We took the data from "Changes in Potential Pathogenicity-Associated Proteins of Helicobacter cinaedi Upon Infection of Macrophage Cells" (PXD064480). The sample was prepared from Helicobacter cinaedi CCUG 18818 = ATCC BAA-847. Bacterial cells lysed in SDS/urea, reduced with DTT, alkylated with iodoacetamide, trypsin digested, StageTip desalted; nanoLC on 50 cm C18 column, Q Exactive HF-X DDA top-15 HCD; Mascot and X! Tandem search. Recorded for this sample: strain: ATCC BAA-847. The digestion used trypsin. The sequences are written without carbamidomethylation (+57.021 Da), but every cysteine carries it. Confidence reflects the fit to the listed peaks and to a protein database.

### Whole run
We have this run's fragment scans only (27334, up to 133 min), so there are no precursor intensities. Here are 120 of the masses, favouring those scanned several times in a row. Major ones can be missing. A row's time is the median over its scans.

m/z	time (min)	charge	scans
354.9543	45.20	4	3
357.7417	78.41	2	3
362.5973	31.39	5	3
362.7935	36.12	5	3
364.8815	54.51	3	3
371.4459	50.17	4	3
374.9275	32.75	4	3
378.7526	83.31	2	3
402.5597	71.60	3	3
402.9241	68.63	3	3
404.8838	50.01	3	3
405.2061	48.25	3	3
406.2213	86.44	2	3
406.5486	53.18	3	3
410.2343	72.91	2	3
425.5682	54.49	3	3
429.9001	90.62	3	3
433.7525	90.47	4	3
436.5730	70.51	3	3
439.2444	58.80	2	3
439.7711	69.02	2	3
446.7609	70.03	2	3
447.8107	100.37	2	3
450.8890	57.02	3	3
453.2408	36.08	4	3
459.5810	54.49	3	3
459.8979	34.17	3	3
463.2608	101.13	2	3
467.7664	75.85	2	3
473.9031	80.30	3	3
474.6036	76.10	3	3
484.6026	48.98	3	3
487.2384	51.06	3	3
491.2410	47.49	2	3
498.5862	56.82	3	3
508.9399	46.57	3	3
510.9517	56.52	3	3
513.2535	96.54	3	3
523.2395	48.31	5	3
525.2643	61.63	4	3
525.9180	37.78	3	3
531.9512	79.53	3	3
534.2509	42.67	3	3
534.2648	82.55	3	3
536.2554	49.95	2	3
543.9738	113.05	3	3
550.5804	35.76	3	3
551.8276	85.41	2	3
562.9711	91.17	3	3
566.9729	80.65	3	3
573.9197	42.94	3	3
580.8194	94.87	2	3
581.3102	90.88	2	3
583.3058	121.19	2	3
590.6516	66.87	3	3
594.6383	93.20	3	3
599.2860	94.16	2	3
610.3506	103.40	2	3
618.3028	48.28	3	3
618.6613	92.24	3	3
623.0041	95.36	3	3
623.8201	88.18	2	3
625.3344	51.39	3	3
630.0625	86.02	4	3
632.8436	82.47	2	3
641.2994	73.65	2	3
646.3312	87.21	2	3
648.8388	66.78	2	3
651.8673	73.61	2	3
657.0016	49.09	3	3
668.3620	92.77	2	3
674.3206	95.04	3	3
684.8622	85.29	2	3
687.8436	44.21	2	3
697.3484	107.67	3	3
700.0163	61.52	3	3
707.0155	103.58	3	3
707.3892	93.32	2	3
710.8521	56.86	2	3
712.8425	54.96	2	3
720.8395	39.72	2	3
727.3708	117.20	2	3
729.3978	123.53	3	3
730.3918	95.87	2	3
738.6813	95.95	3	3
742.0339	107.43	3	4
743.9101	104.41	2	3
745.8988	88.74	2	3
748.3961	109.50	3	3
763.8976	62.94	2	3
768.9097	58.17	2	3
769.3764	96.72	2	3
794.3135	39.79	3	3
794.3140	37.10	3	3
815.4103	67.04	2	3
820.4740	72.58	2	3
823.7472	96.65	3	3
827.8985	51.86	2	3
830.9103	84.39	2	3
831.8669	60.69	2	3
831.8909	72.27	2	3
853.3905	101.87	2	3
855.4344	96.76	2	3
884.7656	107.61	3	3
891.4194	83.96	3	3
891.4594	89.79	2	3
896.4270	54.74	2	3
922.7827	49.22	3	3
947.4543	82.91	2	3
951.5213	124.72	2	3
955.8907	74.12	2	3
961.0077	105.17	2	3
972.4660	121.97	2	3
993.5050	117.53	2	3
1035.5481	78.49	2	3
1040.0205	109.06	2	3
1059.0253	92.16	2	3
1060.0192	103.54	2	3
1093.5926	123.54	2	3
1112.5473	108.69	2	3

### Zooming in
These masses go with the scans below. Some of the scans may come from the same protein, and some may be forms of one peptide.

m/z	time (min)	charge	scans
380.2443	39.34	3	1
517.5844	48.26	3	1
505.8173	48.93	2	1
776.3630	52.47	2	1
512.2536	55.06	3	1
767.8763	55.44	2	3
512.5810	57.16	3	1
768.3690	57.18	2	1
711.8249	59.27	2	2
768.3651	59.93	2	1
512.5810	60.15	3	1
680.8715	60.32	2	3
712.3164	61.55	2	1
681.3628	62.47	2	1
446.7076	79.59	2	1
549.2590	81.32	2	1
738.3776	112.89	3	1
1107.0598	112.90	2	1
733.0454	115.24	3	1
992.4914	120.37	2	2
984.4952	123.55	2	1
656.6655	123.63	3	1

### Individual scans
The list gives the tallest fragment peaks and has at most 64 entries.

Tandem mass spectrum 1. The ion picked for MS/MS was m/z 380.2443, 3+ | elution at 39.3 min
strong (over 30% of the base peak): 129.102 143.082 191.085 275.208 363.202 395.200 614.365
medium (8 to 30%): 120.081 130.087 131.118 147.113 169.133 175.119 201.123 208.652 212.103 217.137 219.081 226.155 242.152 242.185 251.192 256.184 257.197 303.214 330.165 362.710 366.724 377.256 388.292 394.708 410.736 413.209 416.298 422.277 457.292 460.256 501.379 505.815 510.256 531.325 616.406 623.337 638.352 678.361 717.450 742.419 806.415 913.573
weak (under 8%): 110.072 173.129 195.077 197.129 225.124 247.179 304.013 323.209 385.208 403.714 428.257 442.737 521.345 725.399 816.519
Peptide matches:
- KPPVTDLIKK: very high
Source protein: Large ribosomal subunit protein uL11 (rplK, A0AAI8QGS6)
Peak labels: 129.102 y1-18 | 275.208 y2 | 717.450 y6 | 147.113 y1 | 510.256 int PPVTD | 505.815 y9(2+) | 130.087 y1-17 | 388.292 y3 | 457.292 y8(2+) | 226.155 b2 | 422.277 b4 | 638.352 b6 | 913.573 y8 | 257.197 y2-18 | 501.379 y4 | 616.406 y5 | 623.337 int PPVTDL | 330.165 int TDL | 251.192 y4(2+) | 816.519 y7 | 323.209 b3
Likely interfering peptide: SMIQM[Oxidation]DIKR/3 at m/z 379.86, with 175.119 y1 | 219.081 b2 | 303.214 y2 | 416.298 y3 | 531.325 y4 | 678.361 y5 | 806.415 y6

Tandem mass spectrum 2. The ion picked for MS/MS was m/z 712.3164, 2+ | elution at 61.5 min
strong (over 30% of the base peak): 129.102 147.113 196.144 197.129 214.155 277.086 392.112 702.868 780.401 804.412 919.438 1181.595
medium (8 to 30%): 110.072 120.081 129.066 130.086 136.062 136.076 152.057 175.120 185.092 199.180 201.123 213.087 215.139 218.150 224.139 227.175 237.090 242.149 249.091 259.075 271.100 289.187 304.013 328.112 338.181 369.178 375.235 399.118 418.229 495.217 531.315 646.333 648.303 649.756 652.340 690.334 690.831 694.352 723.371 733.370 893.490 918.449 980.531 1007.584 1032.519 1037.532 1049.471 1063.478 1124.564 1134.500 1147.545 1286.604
Peptide matches:
- M[Oxidation]EDLN[Deamidated]ASDIEAAK: very high
Source protein: Large ribosomal subunit protein uL11 (rplK, A0AAI8QGS6)
Peak labels: 392.112 b3 | 129.102 y1-18 | 919.438 y9 | 277.086 b2 | 147.113 y1 | 804.412 y8 | 733.370 y7 | 418.229 y4 | 249.091 a2 | 289.187 y3 | 130.086 y1-17 | 218.150 y2 | 1032.519 y10 | 1147.545 y11 | 531.315 y5 | 201.123 y2-17 | 259.075 b2-18 | 646.333 y6 | 328.112 b3-64 | 213.087 b2-64

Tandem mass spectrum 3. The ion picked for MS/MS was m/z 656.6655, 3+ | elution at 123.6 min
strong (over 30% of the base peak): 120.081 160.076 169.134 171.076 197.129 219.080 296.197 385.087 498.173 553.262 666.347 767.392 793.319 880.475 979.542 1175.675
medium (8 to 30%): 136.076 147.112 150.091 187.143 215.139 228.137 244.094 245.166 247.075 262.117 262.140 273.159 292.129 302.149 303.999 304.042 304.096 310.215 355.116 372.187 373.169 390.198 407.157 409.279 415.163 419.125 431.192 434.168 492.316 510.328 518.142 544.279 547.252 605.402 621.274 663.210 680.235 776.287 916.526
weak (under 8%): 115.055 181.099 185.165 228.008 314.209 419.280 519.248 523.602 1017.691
Peptide matches:
- DMGDFNIPVVITIYQDK: very high
Source protein: Large ribosomal subunit protein uL11 (rplK, A0AAI8QGS6)
Peak labels: 767.392 y6 | 553.262 y4 | 219.080 a2 | 793.319 b7 | 979.542 y8 | 1175.675 y10 | 197.129 int PV | 880.475 y7 | 666.347 y5 | 169.134 int PV-28 | 296.197 int PVV | 120.081 Imm-F | 262.117 int FN | 680.235 b6 | 262.140 y2 | 372.187 y3-18 | 247.075 b2 | 390.198 y3 | 292.129 int YQ | 776.287 b7-17 | 136.076 Imm-Y | 187.143 int IT-28 | 434.168 int GDFN | 419.125 b4 | 409.279 int IPVV | 215.139 int IT | 407.157 int YQD | 373.169 y3-17 | 304.096 b3 | 510.328 int PVVIT | 310.215 int IPV | 663.210 b6-17 | 147.112 y1 | 244.094 int QD | 314.209 int VIT

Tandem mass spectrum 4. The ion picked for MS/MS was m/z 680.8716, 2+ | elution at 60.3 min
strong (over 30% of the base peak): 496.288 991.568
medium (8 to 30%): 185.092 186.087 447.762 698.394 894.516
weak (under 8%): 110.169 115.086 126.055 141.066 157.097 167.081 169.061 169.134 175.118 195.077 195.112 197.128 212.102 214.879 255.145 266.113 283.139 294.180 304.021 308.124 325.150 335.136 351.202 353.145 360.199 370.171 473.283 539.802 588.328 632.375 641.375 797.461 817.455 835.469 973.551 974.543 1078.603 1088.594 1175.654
Peptide matches:
- ANPSPPVGPALGQR: very high
Source protein: Large ribosomal subunit protein uL11 (rplK, A0AAI8QGS6)
Peak labels: 496.288 y10(2+) | 991.568 y10 | 894.516 y9 | 698.394 y7 | 185.092 int PS | 186.087 b2 | 447.762 y9(2+) | 157.097 int VG | 1175.654 y12 | 1078.603 y11 | 641.375 y6 | 797.461 y8 | 167.081 int PS-18 | 974.543 y10-17 | 294.180 int PPV | 353.145 b4-17 | 283.139 b3 | 169.061 b2-17 | 169.134 int PV-28 | 370.171 b4 | 266.113 b3-17 | 197.128 int PV | 360.199 y3 | 539.802 y11(2+) | 351.202 int PPVG | 175.118 y1 | 255.145 a3 | 212.102 int NP | 588.328 y12(2+) | 473.283 y4 | 195.112 int PP

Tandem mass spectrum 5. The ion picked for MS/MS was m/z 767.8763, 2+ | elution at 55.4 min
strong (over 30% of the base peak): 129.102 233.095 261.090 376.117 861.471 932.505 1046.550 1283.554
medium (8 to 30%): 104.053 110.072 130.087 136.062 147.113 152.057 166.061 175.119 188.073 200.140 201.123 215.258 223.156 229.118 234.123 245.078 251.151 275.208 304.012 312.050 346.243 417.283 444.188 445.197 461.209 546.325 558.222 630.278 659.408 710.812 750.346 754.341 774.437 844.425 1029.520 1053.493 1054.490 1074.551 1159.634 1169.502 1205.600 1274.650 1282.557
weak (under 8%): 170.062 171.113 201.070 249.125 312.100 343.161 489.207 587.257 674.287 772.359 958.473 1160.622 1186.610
Peptide matches:
- MEDLNASDIEAAKK: very high
Source protein: Large ribosomal subunit protein uL11 (rplK, A0AAI8QGS6)
Peak labels: 376.117 b3 | 1046.550 y10 | 861.471 y8 | 932.505 y9 | 233.095 a2 | 261.090 b2 | 129.102 y1-18 | 104.053 Imm-M | 417.283 y4 | 1274.650 y12 | 1029.520 y10-17 | 147.113 y1 | 201.123 int DL-28 | 461.209 a4 | 546.325 y5 | 659.408 y6 | 130.087 y1-17 | 245.078 int ED | 1159.634 y11 | 200.140 int AK | 275.208 y2 | 229.118 int DL | 346.243 y3 | 774.437 y7 | 343.161 int DLN | 674.287 b6 | 489.207 b4

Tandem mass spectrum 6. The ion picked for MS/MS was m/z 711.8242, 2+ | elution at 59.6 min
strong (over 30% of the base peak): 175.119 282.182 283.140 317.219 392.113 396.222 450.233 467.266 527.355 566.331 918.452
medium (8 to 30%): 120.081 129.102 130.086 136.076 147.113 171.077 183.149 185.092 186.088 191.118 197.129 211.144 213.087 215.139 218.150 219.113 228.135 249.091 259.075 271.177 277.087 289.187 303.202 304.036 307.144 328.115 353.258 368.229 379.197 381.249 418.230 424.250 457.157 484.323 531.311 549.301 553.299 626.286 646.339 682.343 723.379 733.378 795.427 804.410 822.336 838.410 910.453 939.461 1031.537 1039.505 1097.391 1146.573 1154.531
Compared with scan 2, this peptide measures about 0.98 Da lighter. Shared peaks include that scan's y1, y2, y3, y4, y5, y6, y7 and y8. Shifted by that mass: scan 2's y9 to 918.452, y10 to 1031.537, y11 to 1146.573.
Peptide matches:
- M[Oxidation]EDLNASDIEAAK: very high
Source protein: Large ribosomal subunit protein uL11 (rplK, A0AAI8QGS6)
Peak labels: 392.113 b3 | 918.452 y9 | 129.102 y1-18 | 147.113 y1 | 804.410 y8 | 277.087 b2 | 249.091 a2 | 213.087 b2-64 | 733.378 y7 | 289.187 y3 | 531.311 y5 | 1146.573 y11 | 218.150 y2 | 418.230 y4 | 328.115 b3-64 | 130.086 y1-17 | 1031.537 y10 | 646.339 y6 | 271.177 y3-18 | 259.075 b2-18

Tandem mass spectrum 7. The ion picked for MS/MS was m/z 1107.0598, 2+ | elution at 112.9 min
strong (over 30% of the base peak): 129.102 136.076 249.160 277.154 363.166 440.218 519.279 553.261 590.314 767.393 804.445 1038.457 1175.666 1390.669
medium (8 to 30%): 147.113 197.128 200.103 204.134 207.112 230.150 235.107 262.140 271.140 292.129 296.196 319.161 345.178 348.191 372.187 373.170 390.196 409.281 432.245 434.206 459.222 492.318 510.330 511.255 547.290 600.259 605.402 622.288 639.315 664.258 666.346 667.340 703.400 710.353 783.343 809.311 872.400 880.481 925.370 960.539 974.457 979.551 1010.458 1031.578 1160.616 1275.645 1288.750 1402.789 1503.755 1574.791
Against scan 3, the neutral mass is about 245.13 Da heavier. Shared peaks include scan 3's y2, y3, y4, y5, y6, y7, y8 and y10. Moved by the same mass: that scan's b4 to 664.258 (b6 here), b6 to 925.370 (b8 here), b7 to 1038.457 (b9 here).
Peptide matches:
- TKDM[Oxidation]GDFNIPVVITIYQDK: very high
Source protein: Large ribosomal subunit protein uL11 (rplK, A0AAI8QGS6)
Peak labels: 1175.666 y10 | 553.261 y4 | 136.076 Imm-Y | 767.393 y6 | 1038.457 b9 | 129.102 y1-18 | 666.346 y5 | 974.457 b9-64 | 880.481 y7 | 296.196 int PVV | 262.140 y2 | 373.170 y3-17 | 390.196 y3 | 979.551 y8 | 925.370 b8 | 409.281 int IPVV | 372.187 y3-18 | 664.258 b6 | 510.330 int PVVIT | 1288.750 y11 | 230.150 b2 | 600.259 b6-64 | 1010.458 a9 | 345.178 b3 | 147.113 y1 | 1402.789 y12

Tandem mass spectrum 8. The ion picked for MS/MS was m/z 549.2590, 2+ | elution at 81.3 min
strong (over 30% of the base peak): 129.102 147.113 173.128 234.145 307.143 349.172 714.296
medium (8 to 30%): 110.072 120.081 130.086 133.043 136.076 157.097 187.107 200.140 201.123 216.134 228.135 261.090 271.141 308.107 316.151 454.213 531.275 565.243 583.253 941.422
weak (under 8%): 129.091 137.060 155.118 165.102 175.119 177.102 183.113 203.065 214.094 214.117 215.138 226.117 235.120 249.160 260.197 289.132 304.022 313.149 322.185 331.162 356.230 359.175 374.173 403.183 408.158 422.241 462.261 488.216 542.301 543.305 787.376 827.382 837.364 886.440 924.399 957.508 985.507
Peptide matches:
- GVNIMEFCK: very high
Source protein: Large ribosomal subunit protein uL11 (rplK, A0AAI8QGS6)
Peak labels: 129.102 a2 | 714.296 y5 | 307.143 y2 | 147.113 y1 | 200.140 int NI-28 | 271.141 b3 | 454.213 y3 | 120.081 Imm-F | 157.097 b2 | 583.253 y4 | 130.086 y1-17 | 261.090 int ME | 228.135 int NI | 941.422 y7 | 308.107 int FC | 133.043 Imm-C(cam) | 565.243 y4-18 | 289.132 y2-18 | 408.158 int MEF | 827.382 y6 | 924.399 y7-17 | 374.173 int IME | 488.216 int NIME | 214.117 int VN | 359.175 int NIM

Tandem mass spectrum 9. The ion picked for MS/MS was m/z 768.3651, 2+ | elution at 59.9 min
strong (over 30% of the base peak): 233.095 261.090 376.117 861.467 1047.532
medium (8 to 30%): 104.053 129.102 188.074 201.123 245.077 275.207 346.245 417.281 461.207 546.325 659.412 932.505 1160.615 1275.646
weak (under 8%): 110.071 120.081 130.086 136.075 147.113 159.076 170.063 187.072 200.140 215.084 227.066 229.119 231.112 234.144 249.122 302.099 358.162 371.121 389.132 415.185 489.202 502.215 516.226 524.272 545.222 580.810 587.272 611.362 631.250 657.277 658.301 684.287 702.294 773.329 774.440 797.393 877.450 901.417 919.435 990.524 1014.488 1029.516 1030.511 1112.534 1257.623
Against scan 5, this peptide measures about 0.98 Da heavier. Shared peaks include that scan's y2, y3, y4, y5, y6, y7, y8 and y9. Shifted by that mass: that scan's y10 to 1047.532, y11 to 1160.615, y12 to 1275.646.
Peptide matches:
- MEDLN[Deamidated]ASDIEAAKK: very high
Source protein: Large ribosomal subunit protein uL11 (rplK, A0AAI8QGS6)
Peak labels: 376.117 b3 | 1047.532 y10 | 233.095 a2 | 261.090 b2 | 861.467 y8 | 932.505 y9 | 104.053 Imm-M | 129.102 y1-18 | 201.123 int DL-28 | 1275.646 y12 | 1160.615 y11 | 417.281 y4 | 659.412 y6 | 546.325 y5 | 245.077 int ED | 275.207 y2 | 461.207 a4 | 346.245 y3 | 147.113 y1 | 774.440 y7 | 1030.511 y10-17 | 524.272 y10(2+) | 229.119 int DL | 200.140 int AK | 389.132 int N[Deamidated]ASD | 1029.516 y10-18 | 159.076 int AS | 489.202 b4 | 358.162 int EDL | 130.086 y1-17 | 580.810 y11(2+) | 227.066 int ED-18 | 1257.623 y12-18 | 187.072 int N[Deamidated]A | 415.185 int DLN[Deamidated]A

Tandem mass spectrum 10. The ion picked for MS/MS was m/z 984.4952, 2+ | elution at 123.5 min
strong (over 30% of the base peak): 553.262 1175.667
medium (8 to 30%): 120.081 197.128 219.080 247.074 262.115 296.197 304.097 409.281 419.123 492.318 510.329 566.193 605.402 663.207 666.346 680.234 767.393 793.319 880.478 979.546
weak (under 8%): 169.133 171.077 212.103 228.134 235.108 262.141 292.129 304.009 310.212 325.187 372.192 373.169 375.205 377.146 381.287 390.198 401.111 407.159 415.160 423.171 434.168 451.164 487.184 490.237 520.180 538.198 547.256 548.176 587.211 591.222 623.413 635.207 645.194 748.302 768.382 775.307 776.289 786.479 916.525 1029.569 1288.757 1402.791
The same neutral mass as scan 3, in a different charge state and at about the same time. Recurring here: scan 3's y2, y3, y4, y5, y6, y7, y8 and y10.
Peptide matches:
- DMGDFNIPVVITIYQDK: very high
Source protein: Large ribosomal subunit protein uL11 (rplK, A0AAI8QGS6)
Peak labels: 1175.667 y10 | 553.262 y4 | 767.393 y6 | 296.197 int PVV | 419.123 b4 | 219.080 a2 | 880.478 y7 | 793.319 b7 | 409.281 int IPVV | 510.329 int PVVIT | 666.346 y5 | 680.234 b6 | 247.074 b2 | 304.097 b3 | 979.546 y8 | 120.081 Imm-F | 663.207 b6-17 | 566.193 b5 | 197.128 int PV | 434.168 int GDFN | 776.289 b7-17 | 377.146 int DFN | 1288.757 y11 | 623.413 int PVVITI | 390.198 y3 | 548.176 b5-18 | 325.187 int NIP | 1402.791 y12 | 169.133 int PV-28 | 292.129 int YQ | 310.212 int IPV | 373.169 y3-17 | 262.141 y2 | 228.134 int NI | 401.111 b4-18 | 375.205 int FNI | 407.159 int YQD | 775.307 b7-18 | 538.198 a5 | 451.164 int MGDF

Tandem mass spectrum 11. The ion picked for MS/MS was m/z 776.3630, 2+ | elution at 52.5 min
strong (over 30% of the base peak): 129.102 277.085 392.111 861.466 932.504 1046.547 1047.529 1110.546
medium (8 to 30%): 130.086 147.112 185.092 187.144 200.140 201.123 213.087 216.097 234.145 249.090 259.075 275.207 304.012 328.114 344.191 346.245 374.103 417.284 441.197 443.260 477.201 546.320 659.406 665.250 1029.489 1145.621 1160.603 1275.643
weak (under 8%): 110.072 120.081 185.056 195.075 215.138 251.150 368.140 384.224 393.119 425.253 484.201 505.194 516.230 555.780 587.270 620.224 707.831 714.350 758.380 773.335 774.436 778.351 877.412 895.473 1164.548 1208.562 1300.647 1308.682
Against scan 9, this peptide measures about 16.00 Da heavier. Recurring here: scan 9's y5, y6, y7, y8, y9, y10, y11 and y12. Shifted by that mass: that scan's b2 to 277.085, b3 to 392.111, b4 to 505.194.
Peptide matches:
- M[Oxidation]EDLN[Deamidated]ASDIEAAKK: very high
Source protein: Large ribosomal subunit protein uL11 (rplK, A0AAI8QGS6)
Peak labels: 392.111 b3 | 1047.529 y10 | 129.102 y1-18 | 277.085 b2 | 861.466 y8 | 932.504 y9 | 249.090 a2 | 1160.603 y11 | 417.284 y4 | 328.114 b3-64 | 259.075 b2-18 | 1275.643 y12 | 147.112 y1 | 275.207 y2 | 659.406 y6 | 546.320 y5 | 346.245 y3 | 477.201 a4 | 441.197 b4-64 | 130.086 y1-17 | 213.087 b2-64 | 374.103 b3-18 | 200.140 int AK | 774.436 y7 | 505.194 b4 | 620.224 b5

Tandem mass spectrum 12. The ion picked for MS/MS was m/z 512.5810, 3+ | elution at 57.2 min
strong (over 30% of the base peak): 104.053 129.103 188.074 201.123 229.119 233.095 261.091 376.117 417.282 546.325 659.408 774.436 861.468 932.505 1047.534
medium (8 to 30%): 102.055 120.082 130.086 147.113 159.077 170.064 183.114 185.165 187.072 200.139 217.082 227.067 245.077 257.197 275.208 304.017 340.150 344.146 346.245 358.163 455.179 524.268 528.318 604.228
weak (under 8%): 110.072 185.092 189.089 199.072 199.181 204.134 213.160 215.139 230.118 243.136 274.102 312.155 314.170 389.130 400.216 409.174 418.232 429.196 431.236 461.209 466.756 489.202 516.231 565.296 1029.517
Same neutral mass as scan 9, in a different charge state, but 3 min earlier. Recurring here: that scan's y4, y5, y6, y7, y8, y9, y10 and y10(2+).
Peptide matches:
- MEDLN[Deamidated]ASDIEAAKK: very high
Source protein: Large ribosomal subunit protein uL11 (rplK, A0AAI8QGS6)
Peak labels: 201.123 int DL-28 | 129.103 y1-18 | 104.053 Imm-M | 233.095 a2 | 546.325 y5 | 861.468 y8 | 417.282 y4 | 229.119 int DL | 1047.534 y10 | 376.117 b3 | 932.505 y9 | 659.408 y6 | 774.436 y7 | 261.091 b2 | 275.208 y2 | 147.113 y1 | 344.146 int DLN[Deamidated] | 245.077 int ED | 346.245 y3 | 200.139 int AK | 159.077 int AS | 130.086 y1-17 | 528.318 y5-18 | 604.228 b5 | 187.072 int N[Deamidated]A | 340.150 int EDL-18 | 227.067 int ED-18 | 358.163 int EDL | 217.082 int ED-28 | 524.268 y10(2+) | 102.055 Imm-E | 257.197 y2-18 | 1029.517 y10-18 | 489.202 b4 | 461.209 a4 | 314.170 int IEA | 431.236 y8(2+) | 466.756 y9(2+) | 274.102 int N[Deamidated]AS | 389.130 int N[Deamidated]ASD | 243.136 int IE | 215.139 int IE-28 | 429.196 int DIEA | 400.216 int EAAK

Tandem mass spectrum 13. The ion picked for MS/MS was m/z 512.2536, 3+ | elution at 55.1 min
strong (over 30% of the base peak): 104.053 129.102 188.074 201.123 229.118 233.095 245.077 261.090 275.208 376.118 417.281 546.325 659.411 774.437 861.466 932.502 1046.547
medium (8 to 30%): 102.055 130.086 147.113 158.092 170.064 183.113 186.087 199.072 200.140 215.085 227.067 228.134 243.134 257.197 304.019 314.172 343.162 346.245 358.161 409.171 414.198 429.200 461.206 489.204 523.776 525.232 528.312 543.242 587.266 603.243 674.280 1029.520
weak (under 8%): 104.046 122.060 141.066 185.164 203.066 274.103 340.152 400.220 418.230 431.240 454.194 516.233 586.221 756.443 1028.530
The same neutral mass as scan 5, in a different charge state and at about the same time. The peaks in common include scan 5's y3, y4, y5, y6, y7, y8, y9 and y10.
Peptide matches:
- MEDLNASDIEAAKK: very high
Source protein: Large ribosomal subunit protein uL11 (rplK, A0AAI8QGS6)
Peak labels: 201.123 int DL-28 | 129.102 y1-18 | 104.053 Imm-M | 861.466 y8 | 233.095 a2 | 546.325 y5 | 376.118 b3 | 417.281 y4 | 659.411 y6 | 774.437 y7 | 932.502 y9 | 1046.547 y10 | 275.208 y2 | 245.077 int ED | 261.090 b2 | 229.118 int DL | 346.245 y3 | 200.140 int AK | 528.312 y5-18 | 343.162 int DLN | 147.113 y1 | 603.243 b5 | 228.134 int LN | 186.087 int NA | 130.086 y1-17 | 158.092 int NA-28 | 257.197 y2-18 | 358.161 int EDL | 243.134 int IE | 227.067 int ED-18 | 429.200 int DIEA | 489.204 b4 | 461.206 a4 | 674.280 b6 | 314.172 int IEA | 1029.520 y10-17 | 414.198 int DLNA | 102.055 Imm-E | 523.776 y10(2+) | 431.240 y8(2+) | 586.221 b5-17 | 203.066 int SD | 340.152 int EDL-18 | 274.103 int ASD | 400.220 int EAAK | 1028.530 y10-18

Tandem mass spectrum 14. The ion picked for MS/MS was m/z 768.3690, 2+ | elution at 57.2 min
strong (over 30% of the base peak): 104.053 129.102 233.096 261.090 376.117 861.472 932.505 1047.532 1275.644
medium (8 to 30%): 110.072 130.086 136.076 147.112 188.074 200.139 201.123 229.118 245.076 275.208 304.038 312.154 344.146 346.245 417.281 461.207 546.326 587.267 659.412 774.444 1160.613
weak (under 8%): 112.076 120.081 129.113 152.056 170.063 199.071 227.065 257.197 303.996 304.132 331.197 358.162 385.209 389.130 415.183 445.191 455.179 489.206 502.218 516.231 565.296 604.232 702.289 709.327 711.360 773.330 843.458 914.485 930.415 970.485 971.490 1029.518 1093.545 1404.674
Same neutral mass as scan 12, in a different charge state and at about the same time. The peaks in common include scan 12's y3, y4, y5, y6, y7, y8, y9 and y10.
Peptide matches:
- MEDLN[Deamidated]ASDIEAAKK: very high
Source protein: Large ribosomal subunit protein uL11 (rplK, A0AAI8QGS6)
Peak labels: 376.117 b3 | 1047.532 y10 | 129.102 y1-18 | 932.505 y9 | 233.096 a2 | 861.472 y8 | 261.090 b2 | 1275.644 y12 | 104.053 Imm-M | 417.281 y4 | 201.123 int DL-28 | 546.326 y5 | 774.444 y7 | 659.412 y6 | 275.208 y2 | 1160.613 y11 | 245.076 int ED | 147.112 y1 | 346.245 y3 | 461.207 a4 | 229.118 int DL | 200.139 int AK | 130.086 y1-17 | 344.146 int DLN[Deamidated] | 489.206 b4 | 604.232 b5 | 1404.674 y13 | 358.162 int EDL | 445.191 int SDIE | 843.458 y8-18 | 227.065 int ED-18 | 257.197 y2-18 | 1029.518 y10-18 | 415.183 int DLN[Deamidated]A | 914.485 y9-18 | 389.130 int N[Deamidated]ASD | 385.209 int IEAA

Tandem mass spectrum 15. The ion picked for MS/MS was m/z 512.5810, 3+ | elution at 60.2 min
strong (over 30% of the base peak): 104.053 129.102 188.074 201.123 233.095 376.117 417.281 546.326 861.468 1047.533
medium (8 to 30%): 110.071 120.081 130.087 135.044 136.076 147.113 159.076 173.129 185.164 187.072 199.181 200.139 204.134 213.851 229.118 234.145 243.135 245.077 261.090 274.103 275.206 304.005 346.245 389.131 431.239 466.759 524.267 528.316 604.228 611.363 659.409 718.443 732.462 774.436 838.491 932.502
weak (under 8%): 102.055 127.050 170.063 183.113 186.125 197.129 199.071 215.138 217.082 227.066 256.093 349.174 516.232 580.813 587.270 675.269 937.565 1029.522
Same precursor as scan 12, but 3 min later. Recurring here: scan 12's y6, y7, y8, y8(2+), y9, y9(2+), y10 and y10(2+).
Peptide matches:
- MEDLN[Deamidated]ASDIEAAKK: very high
Source protein: Large ribosomal subunit protein uL11 (rplK, A0AAI8QGS6)
Peak labels: 129.102 y1-18 | 201.123 int DL-28 | 861.468 y8 | 1047.533 y10 | 104.053 Imm-M | 233.095 a2 | 546.326 y5 | 376.117 b3 | 417.281 y4 | 147.113 y1 | 774.436 y7 | 659.409 y6 | 261.090 b2 | 159.076 int AS | 245.077 int ED | 229.118 int DL | 130.087 y1-17 | 275.206 y2 | 932.502 y9 | 200.139 int AK | 524.267 y10(2+) | 528.316 y5-18 | 346.245 y3 | 389.131 int N[Deamidated]ASD | 274.103 int N[Deamidated]AS | 431.239 y8(2+) | 243.135 int IE | 604.228 b5 | 187.072 int N[Deamidated]A | 466.759 y9(2+) | 227.066 int ED-18 | 580.813 y11(2+) | 256.093 int N[Deamidated]AS-18 | 217.082 int ED-28 | 102.055 Imm-E | 215.138 int IE-28 | 675.269 b6 | 1029.522 y10-18

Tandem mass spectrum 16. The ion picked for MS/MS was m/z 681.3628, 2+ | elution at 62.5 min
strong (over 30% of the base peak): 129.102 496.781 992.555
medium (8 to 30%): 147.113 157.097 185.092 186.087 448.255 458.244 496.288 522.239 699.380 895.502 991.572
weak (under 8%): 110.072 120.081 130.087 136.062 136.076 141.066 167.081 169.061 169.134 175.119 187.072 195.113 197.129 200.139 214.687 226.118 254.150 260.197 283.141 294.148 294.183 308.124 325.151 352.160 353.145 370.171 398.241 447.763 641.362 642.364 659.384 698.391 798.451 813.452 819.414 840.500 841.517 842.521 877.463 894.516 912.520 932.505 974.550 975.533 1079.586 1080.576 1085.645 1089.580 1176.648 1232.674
Relative to scan 4, this peptide measures about 0.98 Da heavier. The peaks in common include scan 4's b2, b3, b4 and y1. Moved by the same mass, divided by the ion's charge: scan 4's y6 to 642.364, y7 to 699.380, y8 to 798.451, y9 to 895.502, y9(2+) to 448.255.
Peptide matches:
- ANPSPPVGPALGQ[Deamidated]R: high
Source protein: Large ribosomal subunit protein uL11 (rplK, A0AAI8QGS6)
Peak labels: 496.781 y10(2+) | 992.555 y10 | 129.102 int VG-28 | 895.502 y9 | 699.380 y7 | 185.092 int PS | 186.087 b2 | 448.255 y9(2+) | 157.097 int VG | 1079.586 y11 | 1176.648 y12 | 798.451 y8 | 175.119 y1 | 642.364 y6 | 167.081 int PS-18 | 169.134 int PV-28 | 169.061 b2-17 | 294.183 int PPV | 197.129 int PV | 353.145 b4-17 | 975.533 y10-17 | 283.141 b3 | 226.118 int GPA | 370.171 b4 | 187.072 int GQ[Deamidated] | 254.150 int PVG | 195.113 int PP | 352.160 b4-18

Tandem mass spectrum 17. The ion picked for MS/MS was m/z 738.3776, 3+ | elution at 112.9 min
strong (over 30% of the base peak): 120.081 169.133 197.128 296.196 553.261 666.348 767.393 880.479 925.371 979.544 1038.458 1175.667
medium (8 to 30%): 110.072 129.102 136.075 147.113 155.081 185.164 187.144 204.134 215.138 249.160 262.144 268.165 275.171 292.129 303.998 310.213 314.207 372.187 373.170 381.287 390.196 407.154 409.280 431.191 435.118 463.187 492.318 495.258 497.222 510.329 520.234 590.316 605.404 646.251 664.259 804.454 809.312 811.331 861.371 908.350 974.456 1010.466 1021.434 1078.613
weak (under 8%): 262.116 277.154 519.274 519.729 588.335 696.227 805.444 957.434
Same neutral mass as scan 7, in a different charge state and at about the same time. Shared peaks include that scan's y2, y3, y4, y5, y6, y7, y8 and y10.
Peptide matches:
- TKDM[Oxidation]GDFNIPVVITIYQDK: very high
Source protein: Large ribosomal subunit protein uL11 (rplK, A0AAI8QGS6)
Peak labels: 197.128 int PV | 767.393 y6 | 169.133 int PV-28 | 553.261 y4 | 925.371 b8 | 880.479 y7 | 979.544 y8 | 296.196 int PVV | 1175.667 y10 | 1038.458 b9 | 666.348 y5 | 120.081 Imm-F | 129.102 y1-18 | 409.280 int IPVV | 861.371 b8-64 | 664.259 b6 | 974.456 b9-64 | 136.075 Imm-Y | 373.170 y3-17 | 1078.613 y9 | 215.138 int IT | 390.196 y3 | 262.144 y2 | 811.331 b7 | 187.144 int IT-28 | 292.129 int YQ | 510.329 int PVVIT | 407.154 int YQD | 372.187 y3-18 | 1010.466 a9 | 310.213 int IPV | 908.350 b8-17 | 463.187 b8(2+) | 314.207 int VIT | 1021.434 b9-17 | 147.113 y1 | 249.160 int IY-28 | 646.251 b6-18 | 435.118 int DM[Oxidation]GD | 262.116 int FN | 277.154 int IY | 588.335 y10(2+) | 519.729 b9(2+)

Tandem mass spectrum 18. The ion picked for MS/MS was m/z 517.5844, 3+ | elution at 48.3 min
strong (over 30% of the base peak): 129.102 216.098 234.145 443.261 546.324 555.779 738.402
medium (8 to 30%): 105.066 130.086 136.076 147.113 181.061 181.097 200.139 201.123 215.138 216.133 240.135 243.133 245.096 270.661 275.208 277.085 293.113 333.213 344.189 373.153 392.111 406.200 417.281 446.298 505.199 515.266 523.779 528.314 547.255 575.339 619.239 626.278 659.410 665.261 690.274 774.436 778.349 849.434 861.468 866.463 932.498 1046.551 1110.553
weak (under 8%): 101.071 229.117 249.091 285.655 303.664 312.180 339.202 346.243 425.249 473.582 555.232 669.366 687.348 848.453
Against scan 11, the neutral mass is about 0.98 Da lighter. Shared peaks include that scan's y2, y3, y4, y5, y6, y7, y8 and y9. Shifted by that mass: scan 11's b5 to 619.239, y10 to 1046.551.
Peptide matches:
- M[Oxidation]EDLNASDIEAAKK: very high
Source protein: Large ribosomal subunit protein uL11 (rplK, A0AAI8QGS6)
Peak labels: 129.102 y1-18 | 546.324 y5 | 147.113 y1 | 417.281 y4 | 1046.551 y10 | 774.436 y7 | 523.779 y10(2+) | 392.111 b3 | 659.410 y6 | 619.239 b5 | 861.468 y8 | 130.086 y1-17 | 275.208 y2 | 690.274 b6 | 528.314 y5-18 | 505.199 b4 | 277.085 b2 | 932.498 y9 | 626.278 b6-64 | 515.266 y10-17(2+) | 249.091 a2 | 346.243 y3
Likely interfering peptide: SQKVPM[Oxidation]QYEIVSK/3 at m/z 518.27, with 216.098 b2 | 234.145 y2 | 333.213 y3 | 443.261 b4 | 446.298 y4 | 575.339 y5 | 687.348 b6 | 738.402 y6 | 866.463 y7 | 1110.553 y9

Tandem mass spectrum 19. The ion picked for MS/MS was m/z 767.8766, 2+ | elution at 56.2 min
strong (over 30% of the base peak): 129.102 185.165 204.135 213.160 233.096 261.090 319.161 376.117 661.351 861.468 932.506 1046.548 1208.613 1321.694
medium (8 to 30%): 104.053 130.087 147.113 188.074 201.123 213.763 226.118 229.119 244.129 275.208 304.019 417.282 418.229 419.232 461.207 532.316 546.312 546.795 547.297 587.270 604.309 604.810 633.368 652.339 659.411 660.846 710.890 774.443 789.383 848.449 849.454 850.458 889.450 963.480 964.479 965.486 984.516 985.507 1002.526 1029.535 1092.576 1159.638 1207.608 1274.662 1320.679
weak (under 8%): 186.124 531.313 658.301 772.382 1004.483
Same neutral mass as scan 13, in a different charge state. The peaks in common include that scan's y1, y2, y4, y6, y7, y8, y9 and y10.
Peptide matches:
- MEDLNASDIEAAKK: very high
Source protein: Large ribosomal subunit protein uL11 (rplK, A0AAI8QGS6)
Peak labels: 376.117 b3 | 129.102 y1-18 | 1046.548 y10 | 932.506 y9 | 861.468 y8 | 233.096 a2 | 261.090 b2 | 147.113 y1 | 1274.662 y12 | 104.053 Imm-M | 417.282 y4 | 774.443 y7 | 130.087 y1-17 | 659.411 y6 | 1159.638 y11 | 275.208 y2

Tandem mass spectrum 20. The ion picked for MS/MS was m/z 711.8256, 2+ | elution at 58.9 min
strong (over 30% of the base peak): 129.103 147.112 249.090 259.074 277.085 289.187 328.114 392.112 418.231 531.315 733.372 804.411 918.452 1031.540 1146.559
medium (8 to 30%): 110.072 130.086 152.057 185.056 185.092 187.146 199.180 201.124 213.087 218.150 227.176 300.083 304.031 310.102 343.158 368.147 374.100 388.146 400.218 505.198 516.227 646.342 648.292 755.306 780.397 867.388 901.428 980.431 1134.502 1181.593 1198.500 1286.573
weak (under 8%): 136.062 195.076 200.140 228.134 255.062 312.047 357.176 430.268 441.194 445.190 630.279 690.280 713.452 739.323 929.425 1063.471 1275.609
The same precursor as scan 6. The peaks in common include that scan's y4, y5, y6, y7, y8, y9, y10 and y11.
Peptide matches:
- M[Oxidation]EDLNASDIEAAK: very high
Source protein: Large ribosomal subunit protein uL11 (rplK, A0AAI8QGS6)
Peak labels: 392.112 b3 | 277.085 b2 | 918.452 y9 | 804.411 y8 | 733.372 y7 | 249.090 a2 | 129.103 y1-18 | 1146.559 y11 | 259.074 b2-18 | 147.112 y1 | 289.187 y3 | 418.231 y4 | 531.315 y5 | 1031.540 y10 | 328.114 b3-64 | 218.150 y2 | 646.342 y6 | 130.086 y1-17 | 201.124 y2-17 | 213.087 b2-64 | 901.428 y9-17 | 505.198 b4 | 374.100 b3-18 | 400.218 y4-18 | 388.146 int NASD | 200.140 y2-18 | 1275.609 y12 | 690.280 b6 | 228.134 int LN | 445.190 int SDIE

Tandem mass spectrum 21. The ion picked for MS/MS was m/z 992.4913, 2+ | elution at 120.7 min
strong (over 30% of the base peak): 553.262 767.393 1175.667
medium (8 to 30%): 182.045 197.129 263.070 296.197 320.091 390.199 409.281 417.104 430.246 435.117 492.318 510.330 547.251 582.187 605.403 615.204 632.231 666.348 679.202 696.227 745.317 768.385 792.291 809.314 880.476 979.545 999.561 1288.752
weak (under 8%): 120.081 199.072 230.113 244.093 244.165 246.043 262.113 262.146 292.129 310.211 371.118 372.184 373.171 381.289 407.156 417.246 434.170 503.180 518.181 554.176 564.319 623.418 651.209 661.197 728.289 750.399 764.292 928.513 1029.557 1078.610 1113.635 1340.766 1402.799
Relative to scan 10, the neutral mass is about 15.99 Da heavier. Shared peaks include scan 10's y4, y5, y6, y7, y8, y10, y11 and y12. Shifted by that mass: that scan's b2 to 263.070, b3 to 320.091, b4 to 435.117, b5 to 582.187, b6 to 696.227.
Peptide matches:
- DM[Oxidation]GDFNIPVVITIYQDK: very high
Source protein: Large ribosomal subunit protein uL11 (rplK, A0AAI8QGS6)
Peak labels: 1175.667 y10 | 553.262 y4 | 767.393 y6 | 435.117 b4 | 263.070 b2 | 296.197 int PVV | 809.314 b7 | 880.476 y7 | 409.281 int IPVV | 666.348 y5 | 696.227 b6 | 510.330 int PVVIT | 320.091 b3 | 979.545 y8 | 745.317 b7-64 | 679.202 b6-17 | 582.187 b5 | 632.231 b6-64 | 197.129 int PV | 1288.752 y11 | 792.291 b7-17 | 390.199 y3 | 417.104 b4-18 | 373.171 y3-17 | 120.081 Imm-F | 371.118 b4-64 | 407.156 int YQD | 292.129 int YQ | 372.184 y3-18 | 1402.799 y12 | 434.170 int GDFN | 199.072 b2-64 | 310.211 int IPV | 1078.610 y9 | 244.093 int QD

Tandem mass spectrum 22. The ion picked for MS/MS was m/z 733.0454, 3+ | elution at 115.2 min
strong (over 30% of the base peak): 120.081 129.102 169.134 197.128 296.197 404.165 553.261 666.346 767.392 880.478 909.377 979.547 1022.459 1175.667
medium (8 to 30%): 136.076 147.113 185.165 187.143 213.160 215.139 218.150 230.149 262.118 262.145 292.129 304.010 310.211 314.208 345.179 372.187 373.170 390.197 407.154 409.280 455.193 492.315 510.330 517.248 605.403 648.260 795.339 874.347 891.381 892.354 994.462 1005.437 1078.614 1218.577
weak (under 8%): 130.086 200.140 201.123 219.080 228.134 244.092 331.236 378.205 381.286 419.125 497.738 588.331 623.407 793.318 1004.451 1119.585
Against scan 7, the neutral mass is about 15.99 Da lighter. Recurring here: that scan's y1, y3, y4, y5, y6, y7, y8 and y10. Moved by the same mass: that scan's b6 to 648.260, b8 to 909.377, b9 to 1022.459.
Peptide matches:
- TKDMGDFNIPVVITIYQDK: very high
Source protein: Large ribosomal subunit protein uL11 (rplK, A0AAI8QGS6)
Peak labels: 553.261 y4 | 767.392 y6 | 169.134 int PV-28 | 197.128 int PV | 979.547 y8 | 909.377 b8 | 296.197 int PVV | 1175.667 y10 | 880.478 y7 | 120.081 Imm-F | 666.346 y5 | 1022.459 b9 | 129.102 y1-18 | 1078.614 y9 | 390.197 y3 | 373.170 y3-17 | 648.260 b6 | 215.139 int IT | 372.187 y3-18 | 409.280 int IPVV | 795.339 b7 | 136.076 Imm-Y | 292.129 int YQ | 187.143 int IT-28 | 510.330 int PVVIT | 147.113 y1 | 407.154 int YQD | 310.211 int IPV | 262.118 int FN | 892.354 b8-17 | 185.165 int VI-28 | 230.149 b2 | 1218.577 b11 | 1005.437 b9-17 | 314.208 int VIT | 345.179 b3 | 455.193 b8(2+) | 213.160 int VI | 994.462 a9 | 130.086 y1-17 | 200.140 int NI-28 | 1004.451 b9-18 | 419.125 int DMGD | 378.205 int TIY | 244.092 int QD | 228.134 int NI | 588.331 y10(2+)

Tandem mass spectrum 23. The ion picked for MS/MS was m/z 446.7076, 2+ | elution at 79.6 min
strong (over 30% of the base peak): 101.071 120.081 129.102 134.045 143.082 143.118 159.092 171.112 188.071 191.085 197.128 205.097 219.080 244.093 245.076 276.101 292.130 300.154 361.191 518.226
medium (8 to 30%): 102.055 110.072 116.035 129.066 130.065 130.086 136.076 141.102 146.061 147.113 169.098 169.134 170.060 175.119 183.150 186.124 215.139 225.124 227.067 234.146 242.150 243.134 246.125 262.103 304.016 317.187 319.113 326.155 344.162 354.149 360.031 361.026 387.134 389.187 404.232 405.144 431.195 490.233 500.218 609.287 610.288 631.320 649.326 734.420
Peptide matches:
- SMGIEIQD: very high
Source protein: Large ribosomal subunit protein uL11 (rplK, A0AAI8QGS6)
Peak labels: 245.076 y2-17 | 134.045 y1 | 191.085 a2 | 276.101 b3 | 244.093 y2-18 | 300.154 int GIE | 219.080 b2 | 361.191 a4 | 518.226 b5 | 101.071 Imm-Q | 389.187 b4 | 500.218 b5-18 | 262.103 y2 | 490.233 a5 | 102.055 Imm-E | 116.035 y1-18 | 431.195 int MGIE

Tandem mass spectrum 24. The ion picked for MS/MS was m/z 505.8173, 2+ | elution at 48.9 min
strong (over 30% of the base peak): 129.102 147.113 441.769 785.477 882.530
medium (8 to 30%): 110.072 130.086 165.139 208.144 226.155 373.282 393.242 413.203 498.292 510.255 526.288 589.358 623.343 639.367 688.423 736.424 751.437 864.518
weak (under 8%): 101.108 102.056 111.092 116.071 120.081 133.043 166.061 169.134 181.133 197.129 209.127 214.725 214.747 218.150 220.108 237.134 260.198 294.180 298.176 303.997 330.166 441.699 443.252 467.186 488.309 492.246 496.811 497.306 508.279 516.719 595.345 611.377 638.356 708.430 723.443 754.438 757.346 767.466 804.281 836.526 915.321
Relative to scan 1, the neutral mass is about 128.09 Da lighter. Recurring here: scan 1's b2, b6 and y1. Shifted by that mass: that scan's y3 to 260.198 (y2 here), y4 to 373.282 (y3 here), y5 to 488.309 (y4 here), y6 to 589.358 (y5 here), y7 to 688.423 (y6 here).
Peptide matches:
- KPPVTDLIK: very high
Source protein: Large ribosomal subunit protein uL11 (rplK, A0AAI8QGS6)
Peak labels: 785.477 y7 | 441.769 y8(2+) | 129.102 y1-18 | 882.530 y8 | 147.113 y1 | 526.288 int PVTDL | 393.242 y7(2+) | 130.086 y1-17 | 510.255 int PPVTD | 623.343 int PPVTDL | 413.203 int PVTD | 226.155 b2 | 589.358 y5 | 208.144 b2-18 | 639.367 int PVTDLI | 751.437 b7 | 373.282 y3 | 864.518 b8 | 688.423 y6 | 638.356 b6 | 260.198 y2 | 294.180 int PPV | 169.134 int PV-28 | 497.306 prec-17(2+) | 209.127 b2-17 | 330.166 int TDL | 197.129 int PV | 298.176 int PVT | 496.811 prec-18(2+) | 488.309 y4 | 443.252 int TDLI | 767.466 y7-18 | 836.526 a8 | 101.108 a1 | 723.443 a7

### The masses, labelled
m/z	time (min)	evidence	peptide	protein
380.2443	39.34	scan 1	KPPVTDLIKK	rplK
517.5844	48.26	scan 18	M[Oxidation]EDLNASDIEAAKK	rplK
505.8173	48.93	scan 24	KPPVTDLIK	rplK
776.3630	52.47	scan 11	M[Oxidation]EDLN[Deamidated]ASDIEAAKK	rplK
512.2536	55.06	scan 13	MEDLNASDIEAAKK	rplK
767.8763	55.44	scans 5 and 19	MEDLNASDIEAAKK	rplK
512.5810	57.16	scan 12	MEDLN[Deamidated]ASDIEAAKK	rplK
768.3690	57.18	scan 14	MEDLN[Deamidated]ASDIEAAKK	rplK
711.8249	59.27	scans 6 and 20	M[Oxidation]EDLNASDIEAAK	rplK
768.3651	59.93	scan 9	MEDLN[Deamidated]ASDIEAAKK	rplK
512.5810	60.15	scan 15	MEDLN[Deamidated]ASDIEAAKK	rplK
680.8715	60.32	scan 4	ANPSPPVGPALGQR	rplK
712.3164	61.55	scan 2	M[Oxidation]EDLN[Deamidated]ASDIEAAK	rplK
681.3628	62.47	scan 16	ANPSPPVGPALGQ[Deamidated]R	rplK
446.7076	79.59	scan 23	SMGIEIQD	rplK
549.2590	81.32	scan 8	GVNIMEFCK	rplK
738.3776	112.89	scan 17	TKDM[Oxidation]GDFNIPVVITIYQDK	rplK
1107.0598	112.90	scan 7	TKDM[Oxidation]GDFNIPVVITIYQDK	rplK
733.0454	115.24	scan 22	TKDMGDFNIPVVITIYQDK	rplK
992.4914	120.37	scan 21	DM[Oxidation]GDFNIPVVITIYQDK	rplK
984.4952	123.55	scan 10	DMGDFNIPVVITIYQDK	rplK
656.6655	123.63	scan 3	DMGDFNIPVVITIYQDK	rplK

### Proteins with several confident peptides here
- Scans 1, 2, 3, 4, 5, 6, 7, 8, 9, 10, 11, 12, 13, 14, 15, 16, 17, 18, 19, 20, 21, 22, 23 and 24: 9 peptides of Large ribosomal subunit protein uL11 (rplK, A0AAI8QGS6). These scans cover residues 18-40, 46-64, 72-81, 113-126 and 134-141 of its 141 residues.